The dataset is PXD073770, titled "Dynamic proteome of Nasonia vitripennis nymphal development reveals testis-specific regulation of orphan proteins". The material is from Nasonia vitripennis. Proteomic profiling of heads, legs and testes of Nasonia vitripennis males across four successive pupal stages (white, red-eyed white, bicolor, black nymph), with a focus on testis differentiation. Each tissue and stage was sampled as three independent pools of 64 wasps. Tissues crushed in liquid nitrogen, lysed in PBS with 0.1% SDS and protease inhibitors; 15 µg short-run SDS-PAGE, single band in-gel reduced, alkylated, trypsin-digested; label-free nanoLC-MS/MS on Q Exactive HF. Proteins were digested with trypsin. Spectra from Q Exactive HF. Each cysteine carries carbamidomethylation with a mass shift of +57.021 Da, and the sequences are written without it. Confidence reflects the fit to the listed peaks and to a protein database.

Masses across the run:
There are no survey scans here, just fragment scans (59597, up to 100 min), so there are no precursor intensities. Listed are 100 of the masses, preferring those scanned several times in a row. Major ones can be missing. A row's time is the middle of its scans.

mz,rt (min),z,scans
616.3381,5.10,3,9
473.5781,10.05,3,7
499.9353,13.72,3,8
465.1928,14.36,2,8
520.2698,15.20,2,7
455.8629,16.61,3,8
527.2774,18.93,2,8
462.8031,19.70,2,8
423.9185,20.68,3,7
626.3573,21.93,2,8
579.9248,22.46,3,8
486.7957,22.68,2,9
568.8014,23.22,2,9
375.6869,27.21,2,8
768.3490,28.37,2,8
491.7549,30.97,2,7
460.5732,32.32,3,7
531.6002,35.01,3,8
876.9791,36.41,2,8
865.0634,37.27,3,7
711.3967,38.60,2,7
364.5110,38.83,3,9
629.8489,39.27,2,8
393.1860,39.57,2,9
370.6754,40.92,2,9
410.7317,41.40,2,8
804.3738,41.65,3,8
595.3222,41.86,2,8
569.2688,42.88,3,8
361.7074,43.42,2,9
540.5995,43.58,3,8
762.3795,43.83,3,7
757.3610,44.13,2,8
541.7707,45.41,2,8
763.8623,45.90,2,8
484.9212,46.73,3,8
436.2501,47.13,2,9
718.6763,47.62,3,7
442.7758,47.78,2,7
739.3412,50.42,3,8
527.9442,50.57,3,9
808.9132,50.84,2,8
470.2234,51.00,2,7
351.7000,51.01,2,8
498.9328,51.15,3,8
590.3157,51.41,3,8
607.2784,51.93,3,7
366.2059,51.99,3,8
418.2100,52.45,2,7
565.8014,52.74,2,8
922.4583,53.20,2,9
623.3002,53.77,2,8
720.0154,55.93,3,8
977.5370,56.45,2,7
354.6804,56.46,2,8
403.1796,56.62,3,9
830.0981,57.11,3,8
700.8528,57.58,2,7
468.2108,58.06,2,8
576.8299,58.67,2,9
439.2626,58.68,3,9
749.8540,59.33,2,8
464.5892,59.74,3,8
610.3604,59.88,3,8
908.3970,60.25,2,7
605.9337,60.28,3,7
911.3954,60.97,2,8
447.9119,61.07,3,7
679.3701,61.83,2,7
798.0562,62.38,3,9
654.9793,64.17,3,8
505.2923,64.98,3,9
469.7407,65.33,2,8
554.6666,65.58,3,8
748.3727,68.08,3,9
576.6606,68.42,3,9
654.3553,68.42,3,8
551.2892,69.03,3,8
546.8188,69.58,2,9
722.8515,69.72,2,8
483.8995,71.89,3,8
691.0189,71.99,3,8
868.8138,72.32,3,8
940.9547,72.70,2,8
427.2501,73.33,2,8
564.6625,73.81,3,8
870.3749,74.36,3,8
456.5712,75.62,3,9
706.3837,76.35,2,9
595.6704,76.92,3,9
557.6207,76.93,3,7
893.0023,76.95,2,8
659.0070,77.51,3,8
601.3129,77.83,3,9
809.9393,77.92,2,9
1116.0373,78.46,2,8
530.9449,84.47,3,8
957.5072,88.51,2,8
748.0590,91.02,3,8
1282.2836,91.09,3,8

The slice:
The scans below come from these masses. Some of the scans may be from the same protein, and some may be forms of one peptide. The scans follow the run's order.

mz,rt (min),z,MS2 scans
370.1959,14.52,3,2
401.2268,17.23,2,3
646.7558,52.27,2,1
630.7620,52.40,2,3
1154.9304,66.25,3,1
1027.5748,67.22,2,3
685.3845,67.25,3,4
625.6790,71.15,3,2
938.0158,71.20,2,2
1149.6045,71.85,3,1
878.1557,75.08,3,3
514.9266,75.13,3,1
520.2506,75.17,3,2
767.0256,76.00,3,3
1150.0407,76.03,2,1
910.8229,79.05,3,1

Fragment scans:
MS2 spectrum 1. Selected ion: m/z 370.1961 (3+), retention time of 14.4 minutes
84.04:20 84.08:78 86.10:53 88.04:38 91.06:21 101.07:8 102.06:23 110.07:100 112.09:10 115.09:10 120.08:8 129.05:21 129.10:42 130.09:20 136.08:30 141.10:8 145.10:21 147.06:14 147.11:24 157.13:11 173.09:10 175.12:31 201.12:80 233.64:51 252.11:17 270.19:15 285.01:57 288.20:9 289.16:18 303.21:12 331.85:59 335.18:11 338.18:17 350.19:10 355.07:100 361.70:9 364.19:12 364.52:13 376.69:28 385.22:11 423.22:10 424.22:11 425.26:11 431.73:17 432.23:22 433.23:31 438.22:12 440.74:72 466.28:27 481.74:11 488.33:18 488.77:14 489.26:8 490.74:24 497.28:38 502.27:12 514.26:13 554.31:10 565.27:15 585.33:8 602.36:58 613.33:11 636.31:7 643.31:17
Ions assigned:
* 84.04 = imm E-H2O
* 84.08 = imm K-NH3
* 86.10 = imm L/I
* 88.04 = a_1+
* 102.06 = imm E
* 112.09 = imm R-NH3
* 129.10 = y_1-H2O+
* 130.09 = y_1-NH3+
* 136.08 = imm Y
* 147.11 = y_1+
* 201.12 = a_2+
* 233.64 = y_3++
* 289.16 = y_4-H2O++
* 303.21 = y_2+
* 331.85 = y_7+++
* 364.19 = prec-H2O+++
* 364.52 = prec-NH3+++
* 385.22 = b_3+
* 431.73 = y_6-H2O++
* 432.23 = y_6-NH3++
* 440.74 = y_6++
* 466.28 = y_3+
* 481.74 = b_7++
* 488.77 = y_7-NH3++
* 497.28 = y_7++
* 514.26 = b_4+
* 643.31 = b_5+
Best match: DLREEYRK (99%)
From: Staphylococcal nuclease domain-containing protein 1 (A0A7M7H6T8)

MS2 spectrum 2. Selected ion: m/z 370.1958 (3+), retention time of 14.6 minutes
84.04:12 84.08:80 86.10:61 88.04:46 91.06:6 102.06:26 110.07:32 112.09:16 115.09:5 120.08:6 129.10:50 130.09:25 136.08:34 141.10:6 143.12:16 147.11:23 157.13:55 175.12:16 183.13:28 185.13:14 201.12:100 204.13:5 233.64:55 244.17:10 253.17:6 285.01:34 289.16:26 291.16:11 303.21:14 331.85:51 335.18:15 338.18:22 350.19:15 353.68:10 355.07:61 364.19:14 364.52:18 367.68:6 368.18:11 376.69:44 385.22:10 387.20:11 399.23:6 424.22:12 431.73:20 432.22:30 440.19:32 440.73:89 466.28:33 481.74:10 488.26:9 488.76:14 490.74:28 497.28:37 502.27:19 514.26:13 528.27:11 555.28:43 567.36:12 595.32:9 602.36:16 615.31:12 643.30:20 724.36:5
Same precursor as scan 1 and at about the same time. Shared peaks include that scan's b_7++, y_1+, y_2+, y_3+, y_3++, y_6++, y_7++ and y_7+++.
Ions assigned:
* 84.04 = imm E-H2O
* 84.08 = imm K-NH3
* 86.10 = imm L/I
* 88.04 = a_1+
* 102.06 = imm E
* 112.09 = imm R-NH3
* 129.10 = y_1-H2O+
* 130.09 = y_1-NH3+
* 136.08 = imm Y
* 147.11 = y_1+
* 201.12 = a_2+
* 233.64 = y_3++
* 289.16 = y_4-H2O++
* 303.21 = y_2+
* 331.85 = y_7+++
* 353.68 = y_5-H2O++
* 364.19 = prec-H2O+++
* 364.52 = prec-NH3+++
* 385.22 = b_3+
* 431.73 = y_6-H2O++
* 432.22 = y_6-NH3++
* 440.73 = y_6++
* 466.28 = y_3+
* 481.74 = b_7++
* 488.76 = y_7-NH3++
* 497.28 = y_7++
* 514.26 = b_4+
* 528.27 = internal LREE
* 595.32 = y_4+
* 615.31 = a_5+
* 643.30 = b_5+
* 724.36 = y_5+
Best match: DLREEYRK (99%)
From: Staphylococcal nuclease domain-containing protein 1 (A0A7M7H6T8)

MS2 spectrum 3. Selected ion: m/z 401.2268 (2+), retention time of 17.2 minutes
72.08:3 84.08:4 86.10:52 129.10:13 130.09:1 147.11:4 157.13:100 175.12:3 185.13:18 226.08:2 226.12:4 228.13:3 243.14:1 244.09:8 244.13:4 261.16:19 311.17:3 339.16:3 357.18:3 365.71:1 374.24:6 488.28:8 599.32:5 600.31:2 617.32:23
Ions assigned:
* 84.08 = imm K-NH3
* 86.10 = imm L/I
* 129.10 = y_1-H2O+
* 130.09 = y_1-NH3+
* 147.11 = y_1+
* 157.13 = a_2+
* 185.13 = b_2+
* 226.08 = internal EN-H2O
* 228.13 = internal NI
* 244.09 = internal EN
* 244.13 = y_2-NH3+
* 261.16 = y_2+
* 339.16 = internal ENI-H2O
* 357.18 = internal ENI
* 374.24 = y_3+
* 488.28 = y_4+
* 599.32 = y_5-H2O+
* 617.32 = y_5+
Best match: IAENINK (99%)
From: LisH domain-containing protein (A0A7M7LKN9)

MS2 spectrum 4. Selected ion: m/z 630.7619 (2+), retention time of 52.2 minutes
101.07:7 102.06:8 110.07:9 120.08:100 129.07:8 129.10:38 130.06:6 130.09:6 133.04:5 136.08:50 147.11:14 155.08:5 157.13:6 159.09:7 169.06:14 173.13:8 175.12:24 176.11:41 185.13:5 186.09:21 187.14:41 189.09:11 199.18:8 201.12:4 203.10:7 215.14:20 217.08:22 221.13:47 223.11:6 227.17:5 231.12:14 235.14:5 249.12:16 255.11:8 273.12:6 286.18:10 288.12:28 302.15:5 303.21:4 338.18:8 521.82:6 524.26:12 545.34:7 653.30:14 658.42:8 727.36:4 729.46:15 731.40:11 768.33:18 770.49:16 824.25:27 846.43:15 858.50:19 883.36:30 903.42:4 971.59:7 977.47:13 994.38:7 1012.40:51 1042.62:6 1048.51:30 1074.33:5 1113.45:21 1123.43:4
Ions assigned:
* 102.06 = imm E
* 120.08 = imm F
* 136.08 = imm Y
* 159.09 = imm W
* 175.12 = y_1+
* 221.13 = a_2+
* 249.12 = b_2+
* 338.18 = y_2+
* 524.26 = y_3+
* 653.30 = y_4+
* 768.33 = y_5+
* 883.36 = y_6+
* 994.38 = y_7-H2O+
* 1012.40 = y_7+
* 1113.45 = y_8+
Best match: FTEDDEWYR (99%)
From: Staphylococcal nuclease domain-containing protein 1 (A0A7M7H6T8)

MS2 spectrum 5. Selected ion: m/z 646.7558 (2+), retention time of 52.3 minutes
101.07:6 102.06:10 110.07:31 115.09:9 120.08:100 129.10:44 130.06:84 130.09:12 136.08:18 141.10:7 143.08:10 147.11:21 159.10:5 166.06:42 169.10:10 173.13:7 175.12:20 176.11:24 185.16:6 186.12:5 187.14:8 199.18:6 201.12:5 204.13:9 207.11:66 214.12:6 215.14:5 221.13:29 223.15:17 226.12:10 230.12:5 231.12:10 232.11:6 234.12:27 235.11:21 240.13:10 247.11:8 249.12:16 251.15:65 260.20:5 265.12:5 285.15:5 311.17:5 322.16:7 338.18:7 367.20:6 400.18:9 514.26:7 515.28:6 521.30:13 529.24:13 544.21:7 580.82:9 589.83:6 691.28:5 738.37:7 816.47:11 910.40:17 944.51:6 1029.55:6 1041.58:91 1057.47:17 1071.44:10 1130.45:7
Ions assigned: none
Best match: not identified

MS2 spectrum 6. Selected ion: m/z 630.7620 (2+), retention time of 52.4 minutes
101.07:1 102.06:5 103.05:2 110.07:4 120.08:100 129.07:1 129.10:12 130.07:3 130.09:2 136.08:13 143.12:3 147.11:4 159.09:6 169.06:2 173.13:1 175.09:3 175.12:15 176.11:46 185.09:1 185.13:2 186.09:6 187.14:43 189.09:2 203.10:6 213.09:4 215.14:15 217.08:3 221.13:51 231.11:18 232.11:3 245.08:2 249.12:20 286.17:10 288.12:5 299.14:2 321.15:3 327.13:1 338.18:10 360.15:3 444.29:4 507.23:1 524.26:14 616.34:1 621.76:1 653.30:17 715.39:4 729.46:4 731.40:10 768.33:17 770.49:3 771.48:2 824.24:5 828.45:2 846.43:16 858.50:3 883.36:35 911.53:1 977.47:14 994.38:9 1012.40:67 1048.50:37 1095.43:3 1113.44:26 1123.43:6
The same precursor as scan 4 and at about the same time. Recurring here: that scan's y_1+, y_2+, y_3+, y_4+, y_5+, y_6+, y_7+ and y_8+.
Ions assigned:
* 102.06 = imm E
* 120.08 = imm F
* 136.08 = imm Y
* 159.09 = imm W
* 175.12 = y_1+
* 217.08 = internal ED-CO
* 221.13 = a_2+
* 231.11 = b_2-H2O+
* 245.08 = internal ED
* 249.12 = b_2+
* 321.15 = y_2-NH3+
* 338.18 = y_2+
* 360.15 = b_3-H2O+
* 507.23 = y_3-NH3+
* 524.26 = y_3+
* 621.76 = prec-H2O++
* 653.30 = y_4+
* 768.33 = y_5+
* 883.36 = y_6+
* 994.38 = y_7-H2O+
* 1012.40 = y_7+
* 1095.43 = y_8-H2O+
* 1113.44 = y_8+
Best match: FTEDDEWYR (99%)
From: Staphylococcal nuclease domain-containing protein 1 (A0A7M7H6T8)

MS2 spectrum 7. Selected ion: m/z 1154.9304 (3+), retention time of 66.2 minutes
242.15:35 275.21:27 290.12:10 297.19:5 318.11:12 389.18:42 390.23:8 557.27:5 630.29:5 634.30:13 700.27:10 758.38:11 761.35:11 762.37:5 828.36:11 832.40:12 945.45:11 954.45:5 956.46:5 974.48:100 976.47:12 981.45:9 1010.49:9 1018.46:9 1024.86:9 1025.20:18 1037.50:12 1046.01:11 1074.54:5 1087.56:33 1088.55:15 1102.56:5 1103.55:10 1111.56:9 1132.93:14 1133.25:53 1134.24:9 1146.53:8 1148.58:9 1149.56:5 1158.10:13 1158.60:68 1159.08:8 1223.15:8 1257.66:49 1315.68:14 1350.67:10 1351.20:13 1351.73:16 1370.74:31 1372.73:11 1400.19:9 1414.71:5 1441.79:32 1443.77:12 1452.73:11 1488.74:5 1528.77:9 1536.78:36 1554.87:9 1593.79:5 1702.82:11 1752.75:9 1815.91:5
Ions assigned:
* 242.15 = b_3+
* 275.21 = y_2+
* 290.12 = internal AAM(ox)
* 389.18 = b_4+
* 390.23 = y_3+
* 557.27 = b_6+
* 634.30 = y_5+
* 700.27 = internal PKDEDD
* 832.40 = b_9+
* 956.46 = y_8-H2O+
* 974.48 = y_8+
* 1010.49 = b_20++
* 1018.46 = b_11+
* 1037.50 = b_21-NH3++
* 1046.01 = b_21++
* 1087.56 = y_9+
* 1102.56 = b_22++
* 1132.93 = prec-CH4SO+++
* 1148.58 = prec-NH3+++
* 1158.10 = y_21++
* 1158.60 = y_10+
* 1257.66 = y_11+
* 1370.74 = y_12+
* 1441.79 = y_13+
* 1536.78 = y_29++
* 1554.87 = y_14+
* 1593.79 = b_31++
Best match: VAAM(ox)PAGFAGEKPFATENTLAIVALPKDEDDKK with an M+2 precursor (99%)
From: Staphylococcal nuclease domain-containing protein 1 (A0A7M7H6T8)

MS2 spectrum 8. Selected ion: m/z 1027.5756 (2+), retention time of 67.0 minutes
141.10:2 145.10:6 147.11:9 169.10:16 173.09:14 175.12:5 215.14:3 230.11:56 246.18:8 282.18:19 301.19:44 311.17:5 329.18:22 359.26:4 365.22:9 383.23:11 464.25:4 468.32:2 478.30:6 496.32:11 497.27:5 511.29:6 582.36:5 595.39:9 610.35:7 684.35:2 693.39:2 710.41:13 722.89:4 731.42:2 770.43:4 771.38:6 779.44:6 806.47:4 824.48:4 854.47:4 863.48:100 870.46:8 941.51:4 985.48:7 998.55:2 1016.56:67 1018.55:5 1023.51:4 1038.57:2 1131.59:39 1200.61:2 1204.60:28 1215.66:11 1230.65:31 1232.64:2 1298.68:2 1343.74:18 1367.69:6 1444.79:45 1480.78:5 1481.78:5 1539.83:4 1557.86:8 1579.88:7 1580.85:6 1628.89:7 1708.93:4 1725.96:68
Ions assigned:
* 141.10 = internal PA-CO
* 145.10 = a_2+
* 147.11 = y_1+
* 169.10 = internal PA
* 173.09 = b_2+
* 215.14 = internal IT
* 230.11 = b_3+
* 246.18 = y_2+
* 282.18 = internal PAI
* 301.19 = a_4+
* 311.17 = b_4-H2O+
* 329.18 = b_4+
* 359.26 = y_3+
* 383.23 = internal PAIT
* 496.32 = internal PAITL
* 497.27 = b_6+
* 582.36 = a_7+
* 610.35 = b_7+
* 693.39 = b_8-H2O+
* 722.89 = y_13++
* 731.42 = y_6+
* 770.43 = y_14-H2O++
* 779.44 = y_14++
* 806.47 = b_9-H2O+
* 824.48 = b_9+
* 854.47 = y_16-H2O++
* 863.48 = y_16++
* 998.55 = y_9-H2O+
* 1016.56 = y_9+
* 1038.57 = b_11+
* 1131.59 = y_10+
* 1230.65 = y_11+
* 1343.74 = y_12+
* 1444.79 = y_13+
* 1557.86 = y_14+
* 1580.85 = b_16+
* 1628.89 = y_15+
* 1708.93 = y_16-NH3+
* 1725.96 = y_16+
Best match: TAGVPAITLVDPTSKEDIVK (99%)
From: Staphylococcal nuclease domain-containing protein 1 (A0A7M7H6T8)

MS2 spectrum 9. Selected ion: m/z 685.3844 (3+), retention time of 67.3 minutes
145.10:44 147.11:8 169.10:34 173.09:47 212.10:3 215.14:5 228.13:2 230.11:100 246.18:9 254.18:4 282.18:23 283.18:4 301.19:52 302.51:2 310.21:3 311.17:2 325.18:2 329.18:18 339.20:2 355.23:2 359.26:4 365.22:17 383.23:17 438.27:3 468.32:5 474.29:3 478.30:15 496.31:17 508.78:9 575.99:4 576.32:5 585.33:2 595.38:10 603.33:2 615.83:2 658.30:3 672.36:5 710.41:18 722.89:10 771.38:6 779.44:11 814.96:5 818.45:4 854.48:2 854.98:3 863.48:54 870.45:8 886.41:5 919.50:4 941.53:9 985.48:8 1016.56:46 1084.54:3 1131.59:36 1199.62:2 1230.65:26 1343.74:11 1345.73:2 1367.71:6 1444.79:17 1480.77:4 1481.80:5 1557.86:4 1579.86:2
The same neutral mass as scan 8, at another charge and at about the same time. The peaks in common include scan 8's y_10+, y_11+, y_12+, y_13+, y_13++, y_14+, y_14++ and y_16++.
Ions assigned:
* 145.10 = a_2+
* 147.11 = y_1+
* 169.10 = internal PA
* 173.09 = b_2+
* 212.10 = b_3-H2O+
* 215.14 = internal IT
* 228.13 = internal AGV
* 230.11 = b_3+
* 246.18 = y_2+
* 282.18 = internal PAI
* 301.19 = a_4+
* 311.17 = b_4-H2O+
* 325.18 = internal AGVP
* 329.18 = b_4+
* 359.26 = y_3+
* 383.23 = internal PAIT
* 474.29 = y_4+
* 496.31 = internal PAITL
* 508.78 = y_9++
* 585.33 = y_5-H2O+
* 595.38 = internal PAITLV
* 603.33 = y_5+
* 615.83 = y_11++
* 658.30 = internal PTSKED
* 722.89 = y_13++
* 779.44 = y_14++
* 814.96 = y_15++
* 818.45 = y_7+
* 854.48 = y_16-H2O++
* 854.98 = y_16-NH3++
* 863.48 = y_16++
* 919.50 = y_8+
* 941.53 = y_18++
* 1016.56 = y_9+
* 1131.59 = y_10+
* 1230.65 = y_11+
* 1343.74 = y_12+
* 1444.79 = y_13+
* 1557.86 = y_14+
Best match: TAGVPAITLVDPTSKEDIVK (99%)
From: Staphylococcal nuclease domain-containing protein 1 (A0A7M7H6T8)

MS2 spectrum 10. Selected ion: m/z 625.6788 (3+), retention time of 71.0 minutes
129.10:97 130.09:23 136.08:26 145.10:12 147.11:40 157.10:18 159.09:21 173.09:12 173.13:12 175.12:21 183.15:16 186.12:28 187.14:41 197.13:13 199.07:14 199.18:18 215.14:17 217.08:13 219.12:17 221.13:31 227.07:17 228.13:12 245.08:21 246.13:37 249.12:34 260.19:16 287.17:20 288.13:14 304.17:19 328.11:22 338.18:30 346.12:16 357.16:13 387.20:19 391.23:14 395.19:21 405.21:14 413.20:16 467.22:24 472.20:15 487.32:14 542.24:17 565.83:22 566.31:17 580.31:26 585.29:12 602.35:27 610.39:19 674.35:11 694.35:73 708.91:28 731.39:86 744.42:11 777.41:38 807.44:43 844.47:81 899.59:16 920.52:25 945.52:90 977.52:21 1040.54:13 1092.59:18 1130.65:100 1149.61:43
Ions assigned:
* 136.08 = imm Y
* 175.12 = y_1+
* 217.08 = a_2+
* 227.07 = b_2-H2O+
* 245.08 = b_2+
* 287.17 = internal TGK
* 328.11 = b_3-H2O+
* 338.18 = y_2+
* 346.12 = b_3+
* 413.20 = b_8-NH3++
* 467.22 = y_3+
* 542.24 = b_5-H2O+
* 565.83 = y_9++
* 580.31 = y_4+
* 694.35 = y_5+
* 708.91 = y_12++
* 807.44 = y_6+
* 920.52 = y_7+
* 1130.65 = y_9+
Best match: EDTITGKPLLLNIEYR (99%)
From: Staphylococcal nuclease domain-containing protein 1 (A0A7M7H6T8)

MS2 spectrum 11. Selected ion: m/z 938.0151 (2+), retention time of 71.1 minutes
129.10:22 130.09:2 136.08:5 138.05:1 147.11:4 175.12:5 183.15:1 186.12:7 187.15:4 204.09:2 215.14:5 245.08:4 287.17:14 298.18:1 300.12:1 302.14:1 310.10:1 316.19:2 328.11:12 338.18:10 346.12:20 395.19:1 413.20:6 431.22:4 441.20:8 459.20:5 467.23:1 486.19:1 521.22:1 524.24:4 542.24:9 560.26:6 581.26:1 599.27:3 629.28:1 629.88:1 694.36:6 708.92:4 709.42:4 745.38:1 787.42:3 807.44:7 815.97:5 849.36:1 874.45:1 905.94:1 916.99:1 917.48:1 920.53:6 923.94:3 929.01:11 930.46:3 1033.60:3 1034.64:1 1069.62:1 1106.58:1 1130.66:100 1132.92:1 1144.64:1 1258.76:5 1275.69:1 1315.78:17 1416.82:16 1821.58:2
The same neutral mass as scan 10, in a different charge state and at about the same time. Recurring here: scan 10's y_1+, y_2+, y_3+, y_5+, y_6+, y_7+, y_9+ and y_12++.
Ions assigned:
* 136.08 = imm Y
* 175.12 = y_1+
* 186.12 = internal GK
* 187.15 = internal TI-CO
* 215.14 = internal TI
* 245.08 = b_2+
* 287.17 = internal TGK
* 298.18 = internal TIT-H2O
* 316.19 = internal TIT
* 328.11 = b_3-H2O+
* 338.18 = y_2+
* 346.12 = b_3+
* 413.20 = b_8-NH3++
* 431.22 = a_4+
* 441.20 = b_4-H2O+
* 459.20 = b_4+
* 467.23 = y_3+
* 542.24 = b_5-H2O+
* 560.26 = b_5+
* 599.27 = b_6-H2O+
* 629.88 = y_10++
* 694.36 = y_5+
* 708.92 = y_12++
* 745.38 = b_7+
* 807.44 = y_6+
* 815.97 = y_14++
* 920.53 = y_7+
* 929.01 = prec-H2O++
* 1033.60 = y_8+
* 1130.66 = y_9+
* 1258.76 = y_10+
* 1315.78 = y_11+
* 1416.82 = y_12+
Best match: EDTITGKPLLLNIEYR (99%)
From: Staphylococcal nuclease domain-containing protein 1 (A0A7M7H6T8)

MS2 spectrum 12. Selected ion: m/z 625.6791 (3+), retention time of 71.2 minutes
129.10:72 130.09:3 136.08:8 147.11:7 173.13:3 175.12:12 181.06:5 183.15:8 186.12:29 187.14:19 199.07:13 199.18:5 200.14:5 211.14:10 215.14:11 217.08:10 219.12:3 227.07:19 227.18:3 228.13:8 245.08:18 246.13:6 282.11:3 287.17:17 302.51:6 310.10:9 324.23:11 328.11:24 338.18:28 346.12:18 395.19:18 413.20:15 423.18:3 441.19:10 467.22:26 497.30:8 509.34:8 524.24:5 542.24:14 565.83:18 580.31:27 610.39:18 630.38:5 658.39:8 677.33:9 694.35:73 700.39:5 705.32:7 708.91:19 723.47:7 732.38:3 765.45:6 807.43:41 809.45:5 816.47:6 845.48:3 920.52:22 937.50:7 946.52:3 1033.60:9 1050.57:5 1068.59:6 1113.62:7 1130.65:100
The same neutral mass as scan 11, in a different charge state and at about the same time. Shared peaks include that scan's y_2+, y_3+, y_5+, y_6+, y_7+, y_8+, y_9+ and y_12++.
Ions assigned:
* 136.08 = imm Y
* 175.12 = y_1+
* 183.15 = internal PL-CO
* 186.12 = internal GK
* 187.14 = internal TI-CO
* 199.18 = internal LL-CO
* 200.14 = internal LN-CO
* 211.14 = internal PL
* 215.14 = internal TI
* 217.08 = a_2+
* 227.07 = b_2-H2O+
* 227.18 = internal LL
* 228.13 = internal LN
* 245.08 = b_2+
* 287.17 = internal TGK
* 324.23 = internal PLL
* 328.11 = b_3-H2O+
* 338.18 = y_2+
* 346.12 = b_3+
* 413.20 = b_8-NH3++
* 441.19 = b_4-H2O+
* 467.22 = y_3+
* 542.24 = b_5-H2O+
* 565.83 = y_9++
* 580.31 = y_4+
* 658.39 = y_11++
* 677.33 = y_5-NH3+
* 694.35 = y_5+
* 700.39 = y_12-NH3++
* 708.91 = y_12++
* 765.45 = y_13++
* 807.43 = y_6+
* 920.52 = y_7+
* 937.50 = b_9-H2O+
* 1033.60 = y_8+
* 1068.59 = b_10+
* 1113.62 = y_9-NH3+
* 1130.65 = y_9+
Best match: EDTITGKPLLLNIEYR (99%)
From: Staphylococcal nuclease domain-containing protein 1 (A0A7M7H6T8)

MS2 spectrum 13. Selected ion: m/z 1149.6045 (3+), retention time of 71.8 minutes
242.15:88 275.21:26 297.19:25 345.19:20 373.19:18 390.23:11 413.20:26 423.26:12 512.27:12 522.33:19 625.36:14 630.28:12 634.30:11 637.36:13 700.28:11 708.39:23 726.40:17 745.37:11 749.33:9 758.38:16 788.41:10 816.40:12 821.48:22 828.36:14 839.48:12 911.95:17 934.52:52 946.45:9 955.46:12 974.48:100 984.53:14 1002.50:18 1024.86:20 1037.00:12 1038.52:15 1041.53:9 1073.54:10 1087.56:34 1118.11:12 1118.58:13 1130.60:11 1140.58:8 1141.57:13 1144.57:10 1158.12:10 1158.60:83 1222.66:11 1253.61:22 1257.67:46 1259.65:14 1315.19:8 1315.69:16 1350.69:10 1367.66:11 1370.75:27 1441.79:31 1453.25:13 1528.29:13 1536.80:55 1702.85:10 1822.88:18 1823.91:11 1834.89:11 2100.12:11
Ions assigned:
* 242.15 = b_3+
* 275.21 = y_2+
* 345.19 = a_4+
* 373.19 = b_4+
* 390.23 = y_3+
* 634.30 = y_5+
* 700.28 = internal PKDEDD
* 745.37 = b_8+
* 749.33 = y_6+
* 788.41 = a_9+
* 816.40 = b_9+
* 974.48 = y_8+
* 1002.50 = b_20++
* 1087.56 = y_9+
* 1140.58 = y_10-H2O+
* 1141.57 = y_10-NH3+
* 1158.12 = y_21++
* 1158.60 = y_10+
* 1257.67 = y_11+
* 1315.19 = y_24++
* 1315.69 = y_24++ 13C
* 1350.69 = y_25++
* 1370.75 = y_12+
* 1441.79 = y_13+
* 1528.29 = b_30++
* 1536.80 = y_29++
Best match: VAAMPAGFAGEKPFATENTLAIVALPKDEDDKK with an M+2 precursor (90%)
From: Staphylococcal nuclease domain-containing protein 1 (A0A7M7H6T8)

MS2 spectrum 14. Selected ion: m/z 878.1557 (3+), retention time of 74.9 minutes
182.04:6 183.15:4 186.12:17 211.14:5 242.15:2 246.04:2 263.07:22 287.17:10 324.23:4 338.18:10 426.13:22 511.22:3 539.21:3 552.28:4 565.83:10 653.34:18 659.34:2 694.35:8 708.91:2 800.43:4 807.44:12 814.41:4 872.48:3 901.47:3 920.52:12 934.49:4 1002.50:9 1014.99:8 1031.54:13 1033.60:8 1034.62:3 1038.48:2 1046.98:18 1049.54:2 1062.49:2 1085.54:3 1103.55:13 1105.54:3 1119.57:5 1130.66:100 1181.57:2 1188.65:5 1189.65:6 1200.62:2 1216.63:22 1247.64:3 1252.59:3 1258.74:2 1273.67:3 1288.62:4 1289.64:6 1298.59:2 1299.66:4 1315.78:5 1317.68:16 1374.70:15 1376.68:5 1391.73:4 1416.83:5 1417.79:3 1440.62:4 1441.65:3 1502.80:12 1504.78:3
Against scan 11, this peptide measures about 757.43 Da heavier. Recurring here: that scan's y_5+, y_6+, y_7+, y_8+, y_9+, y_11+, y_12+ and y_12++. Shifted by that mass: that scan's b_2+ to 1002.50 (b_9+ here), b_3+ to 1103.55 (b_10+ here), b_4+ to 1216.63 (b_11+ here), b_5+ to 1317.68 (b_12+ here), b_7+ to 1502.80 (b_14+ here).
Ions assigned:
* 183.15 = internal PL-CO
* 186.12 = internal GK
* 211.14 = internal PL
* 242.15 = internal IQ
* 287.17 = internal TGK
* 324.23 = internal PLL
* 338.18 = y_2+
* 552.28 = b_10++
* 565.83 = y_9++
* 659.34 = b_12++
* 694.35 = y_5+
* 708.91 = y_12++
* 800.43 = b_15++
* 807.44 = y_6+
* 872.48 = prec-NH3+++
* 920.52 = y_7+
* 1002.50 = b_9+
* 1033.60 = y_8+
* 1085.54 = b_10-H2O+
* 1103.55 = b_10+
* 1130.66 = y_9+
* 1216.63 = b_11+
* 1299.66 = b_12-H2O+
* 1315.78 = y_11+
* 1317.68 = b_12+
* 1374.70 = b_13+
* 1416.83 = y_12+
* 1502.80 = b_14+
Best match: AAIQAFREDTITGKPLLLNIEYR (99%)
From: Staphylococcal nuclease domain-containing protein 1 (A0A7M7H6T8)

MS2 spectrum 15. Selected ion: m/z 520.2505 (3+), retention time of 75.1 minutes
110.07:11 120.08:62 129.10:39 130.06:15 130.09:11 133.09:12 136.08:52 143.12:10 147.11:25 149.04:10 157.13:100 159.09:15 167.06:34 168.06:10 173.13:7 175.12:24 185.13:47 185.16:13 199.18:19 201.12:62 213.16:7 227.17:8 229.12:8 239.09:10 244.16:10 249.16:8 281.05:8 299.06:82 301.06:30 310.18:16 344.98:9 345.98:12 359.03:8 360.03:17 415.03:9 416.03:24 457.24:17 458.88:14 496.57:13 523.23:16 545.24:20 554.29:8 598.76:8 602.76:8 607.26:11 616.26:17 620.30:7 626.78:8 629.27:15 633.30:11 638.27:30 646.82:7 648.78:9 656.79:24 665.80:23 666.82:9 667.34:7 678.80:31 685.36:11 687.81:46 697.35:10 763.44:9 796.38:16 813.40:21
Ions assigned: none
Best match: unassigned

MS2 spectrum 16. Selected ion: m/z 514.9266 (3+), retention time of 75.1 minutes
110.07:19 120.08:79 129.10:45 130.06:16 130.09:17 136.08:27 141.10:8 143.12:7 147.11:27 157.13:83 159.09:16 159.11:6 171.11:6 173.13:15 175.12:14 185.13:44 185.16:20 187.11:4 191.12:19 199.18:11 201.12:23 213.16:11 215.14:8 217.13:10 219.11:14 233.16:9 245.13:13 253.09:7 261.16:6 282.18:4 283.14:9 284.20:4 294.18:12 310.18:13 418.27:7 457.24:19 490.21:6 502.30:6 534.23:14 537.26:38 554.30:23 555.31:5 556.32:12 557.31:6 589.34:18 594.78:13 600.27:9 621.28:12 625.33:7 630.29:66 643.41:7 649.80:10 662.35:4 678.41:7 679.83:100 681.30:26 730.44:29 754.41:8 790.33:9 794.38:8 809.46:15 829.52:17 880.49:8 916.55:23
Ions assigned: none
Best match: unknown

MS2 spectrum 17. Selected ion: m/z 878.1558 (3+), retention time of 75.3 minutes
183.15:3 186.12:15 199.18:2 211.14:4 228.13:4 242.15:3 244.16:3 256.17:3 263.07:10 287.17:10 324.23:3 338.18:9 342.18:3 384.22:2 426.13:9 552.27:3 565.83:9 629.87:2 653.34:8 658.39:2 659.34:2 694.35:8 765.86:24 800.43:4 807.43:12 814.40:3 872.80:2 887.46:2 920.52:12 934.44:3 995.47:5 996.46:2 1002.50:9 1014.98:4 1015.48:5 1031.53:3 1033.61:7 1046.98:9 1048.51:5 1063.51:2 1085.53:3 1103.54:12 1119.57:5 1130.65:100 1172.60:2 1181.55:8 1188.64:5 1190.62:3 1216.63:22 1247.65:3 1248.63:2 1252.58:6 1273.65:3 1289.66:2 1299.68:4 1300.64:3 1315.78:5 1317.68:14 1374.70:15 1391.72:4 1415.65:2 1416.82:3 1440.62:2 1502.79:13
Same precursor as scan 14 and at about the same time. Recurring here: scan 14's y_5+, y_6+, y_7+, y_8+, y_9+, y_9++, y_11+ and y_12+.
Ions assigned:
* 183.15 = internal PL-CO
* 186.12 = internal GK
* 211.14 = internal PL
* 228.13 = internal LN
* 242.15 = internal IQ
* 256.17 = b_3+
* 287.17 = internal TGK
* 324.23 = internal PLL
* 338.18 = y_2+
* 384.22 = b_4+
* 552.27 = b_10++
* 565.83 = y_9++
* 629.87 = y_10++
* 658.39 = y_11++
* 659.34 = b_12++
* 694.35 = y_5+
* 800.43 = b_15++
* 807.43 = y_6+
* 887.46 = b_8+
* 920.52 = y_7+
* 1002.50 = b_9+
* 1033.61 = y_8+
* 1085.53 = b_10-H2O+
* 1103.54 = b_10+
* 1130.65 = y_9+
* 1188.64 = a_11+
* 1216.63 = b_11+
* 1299.68 = b_12-H2O+
* 1300.64 = b_12-NH3+
* 1315.78 = y_11+
* 1317.68 = b_12+
* 1374.70 = b_13+
* 1416.82 = y_12+
* 1502.79 = b_14+
Best match: AAIQAFREDTITGKPLLLNIEYR (99%)
From: Staphylococcal nuclease domain-containing protein 1 (A0A7M7H6T8)

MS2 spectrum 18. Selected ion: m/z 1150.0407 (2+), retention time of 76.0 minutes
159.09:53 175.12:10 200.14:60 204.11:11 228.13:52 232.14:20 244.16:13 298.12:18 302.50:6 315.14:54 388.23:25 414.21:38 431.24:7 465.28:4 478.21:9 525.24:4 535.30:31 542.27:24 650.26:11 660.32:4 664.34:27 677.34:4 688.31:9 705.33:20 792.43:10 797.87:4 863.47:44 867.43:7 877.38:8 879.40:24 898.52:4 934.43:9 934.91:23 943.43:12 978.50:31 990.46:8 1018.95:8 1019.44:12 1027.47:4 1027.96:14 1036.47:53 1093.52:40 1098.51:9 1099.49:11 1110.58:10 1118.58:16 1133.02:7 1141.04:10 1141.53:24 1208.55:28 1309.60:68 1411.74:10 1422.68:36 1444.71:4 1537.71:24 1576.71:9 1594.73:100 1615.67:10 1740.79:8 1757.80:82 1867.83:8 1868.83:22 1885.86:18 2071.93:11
Ions assigned:
* 159.09 = imm W
* 175.12 = y_1+
* 200.14 = a_2+
* 228.13 = b_2+
* 232.14 = y_2+
* 315.14 = internal WQ
* 388.23 = y_4+
* 414.21 = b_3+
* 478.21 = internal WQY
* 525.24 = b_4-NH3+
* 535.30 = y_5+
* 542.27 = b_4+
* 664.34 = y_6+
* 677.34 = a_5+
* 688.31 = b_5-NH3+
* 705.33 = b_5+
* 792.43 = y_7+
* 797.87 = y_15++
* 863.47 = y_8+
* 877.38 = b_7+
* 879.40 = y_16++
* 934.43 = y_17-H2O++
* 934.91 = y_17-NH3++
* 943.43 = y_17++
* 978.50 = y_9+
* 990.46 = b_8+
* 1027.47 = y_18-H2O++
* 1027.96 = y_18-NH3++
* 1036.47 = y_18++
* 1093.52 = y_10+
* 1141.04 = prec-H2O++
* 1141.53 = prec-NH3++
* 1208.55 = y_11+
* 1309.60 = y_12+
* 1422.68 = y_13+
* 1537.71 = y_14+
* 1576.71 = y_15-H2O+
* 1594.73 = y_15+
* 1740.79 = y_16-NH3+
* 1757.80 = y_16+
* 1867.83 = y_17-H2O+
* 1868.83 = y_17-NH3+
* 1885.86 = y_17+
* 2071.93 = y_18+
Best match: NIWQYGDITDDDAKEFGVGR (99%)
From: Staphylococcal nuclease domain-containing protein 1 (A0A7M7H6T8)

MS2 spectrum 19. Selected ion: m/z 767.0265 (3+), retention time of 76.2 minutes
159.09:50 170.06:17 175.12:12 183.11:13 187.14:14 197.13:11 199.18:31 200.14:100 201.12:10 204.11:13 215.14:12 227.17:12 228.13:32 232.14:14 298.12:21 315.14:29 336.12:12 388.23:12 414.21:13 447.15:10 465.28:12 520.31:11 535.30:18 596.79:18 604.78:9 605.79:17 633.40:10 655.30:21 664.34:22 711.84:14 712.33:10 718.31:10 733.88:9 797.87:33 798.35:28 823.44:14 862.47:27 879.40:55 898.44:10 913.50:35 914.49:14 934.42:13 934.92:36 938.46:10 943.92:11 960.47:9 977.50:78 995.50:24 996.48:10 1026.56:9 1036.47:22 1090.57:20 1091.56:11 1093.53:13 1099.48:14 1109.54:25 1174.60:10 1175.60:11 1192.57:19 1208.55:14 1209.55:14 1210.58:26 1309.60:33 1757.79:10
The same neutral mass as scan 18, at another charge and at about the same time. Recurring here: that scan's y_6+, y_10+, y_11+, y_12+, y_15++, y_16+, y_16++ and y_18++.
Ions assigned:
* 159.09 = imm W
* 175.12 = y_1+
* 187.14 = internal IT-CO
* 197.13 = internal IT-H2O
* 200.14 = a_2+
* 215.14 = internal IT
* 228.13 = b_2+
* 232.14 = y_2+
* 315.14 = internal WQ
* 336.12 = internal YGD
* 388.23 = y_4+
* 414.21 = b_3+
* 535.30 = y_5+
* 604.78 = y_11++
* 655.30 = y_12++
* 664.34 = y_6+
* 711.84 = y_13++
* 797.87 = y_15++
* 879.40 = y_16++
* 934.42 = y_17-H2O++
* 934.92 = y_17-NH3++
* 1036.47 = y_18++
* 1093.53 = y_10+
* 1208.55 = y_11+
* 1209.55 = y_11+ 13C
* 1309.60 = y_12+
* 1757.79 = y_16+
Best match: NIWQYGDITDDDAKEFGVGR (99%)
From: Staphylococcal nuclease domain-containing protein 1 (A0A7M7H6T8)

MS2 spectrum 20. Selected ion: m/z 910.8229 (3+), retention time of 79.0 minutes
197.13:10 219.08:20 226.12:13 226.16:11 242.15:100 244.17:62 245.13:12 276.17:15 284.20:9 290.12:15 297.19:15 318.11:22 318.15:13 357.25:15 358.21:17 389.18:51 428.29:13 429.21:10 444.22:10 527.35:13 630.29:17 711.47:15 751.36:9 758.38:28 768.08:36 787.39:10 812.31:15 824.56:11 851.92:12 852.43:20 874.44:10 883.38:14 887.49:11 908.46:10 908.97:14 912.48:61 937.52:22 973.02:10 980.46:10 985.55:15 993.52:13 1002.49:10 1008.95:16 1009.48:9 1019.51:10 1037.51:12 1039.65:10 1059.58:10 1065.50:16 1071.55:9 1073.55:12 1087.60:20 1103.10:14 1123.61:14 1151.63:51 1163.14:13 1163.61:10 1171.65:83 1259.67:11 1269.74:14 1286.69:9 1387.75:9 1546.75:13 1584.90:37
Ions assigned:
* 226.12 = internal PAG
* 226.16 = y_2-H2O+
* 242.15 = b_3+
* 244.17 = y_2+
* 284.20 = internal AIV
* 290.12 = internal AAM(ox)
* 357.25 = y_3+
* 389.18 = b_4+
* 428.29 = y_4+
* 444.22 = internal PAGFA
* 527.35 = y_5+
* 711.47 = y_7+
* 824.56 = y_8+
* 985.55 = y_19++
* 1037.51 = b_21-NH3++
* 1039.65 = y_10+
* 1087.60 = y_21++
* 1171.65 = y_23++
* 1269.74 = y_12+
* 1584.90 = y_15+
Best match: VAAM(ox)PAGFAGEKPFATENTLAIVALPK (99%)
From: Staphylococcal nuclease domain-containing protein 1 (A0A7M7H6T8)

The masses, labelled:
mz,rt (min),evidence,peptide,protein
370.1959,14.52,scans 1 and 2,DLREEYRK,Staphylococcal nuclease domain-containing protein 1 (A0A7M7H6T8)
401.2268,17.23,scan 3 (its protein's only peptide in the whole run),IAENINK,LisH domain-containing protein (A0A7M7LKN9) (rests on one peptide)
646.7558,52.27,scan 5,unknown,-
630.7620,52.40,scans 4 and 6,FTEDDEWYR,Staphylococcal nuclease domain-containing protein 1 (A0A7M7H6T8)
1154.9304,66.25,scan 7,VAAM(ox)PAGFAGEKPFATENTLAIVALPKDEDDKK with an M+2 precursor,Staphylococcal nuclease domain-containing protein 1 (A0A7M7H6T8)
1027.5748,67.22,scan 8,TAGVPAITLVDPTSKEDIVK,Staphylococcal nuclease domain-containing protein 1 (A0A7M7H6T8)
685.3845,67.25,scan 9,TAGVPAITLVDPTSKEDIVK,Staphylococcal nuclease domain-containing protein 1 (A0A7M7H6T8)
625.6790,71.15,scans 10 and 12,EDTITGKPLLLNIEYR,Staphylococcal nuclease domain-containing protein 1 (A0A7M7H6T8)
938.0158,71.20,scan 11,EDTITGKPLLLNIEYR,Staphylococcal nuclease domain-containing protein 1 (A0A7M7H6T8)
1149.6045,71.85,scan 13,VAAMPAGFAGEKPFATENTLAIVALPKDEDDKK with an M+2 precursor,Staphylococcal nuclease domain-containing protein 1 (A0A7M7H6T8)
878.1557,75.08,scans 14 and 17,AAIQAFREDTITGKPLLLNIEYR,Staphylococcal nuclease domain-containing protein 1 (A0A7M7H6T8)
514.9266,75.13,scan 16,unknown,-
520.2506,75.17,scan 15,unknown,-
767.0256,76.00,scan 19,NIWQYGDITDDDAKEFGVGR,Staphylococcal nuclease domain-containing protein 1 (A0A7M7H6T8)
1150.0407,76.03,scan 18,NIWQYGDITDDDAKEFGVGR,Staphylococcal nuclease domain-containing protein 1 (A0A7M7H6T8)
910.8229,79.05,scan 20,VAAM(ox)PAGFAGEKPFATENTLAIVALPK,Staphylococcal nuclease domain-containing protein 1 (A0A7M7H6T8)

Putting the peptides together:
- Scans 1, 2, 4, 6, 7, 8, 9, 10, 11, 12, 13, 14, 17, 18, 19 and 20: 8 peptides of Staphylococcal nuclease domain-containing protein 1 (A0A7M7H6T8). These scans cover residues 736-744, 773-848, 868-875 and 886-905 of its 905 residues.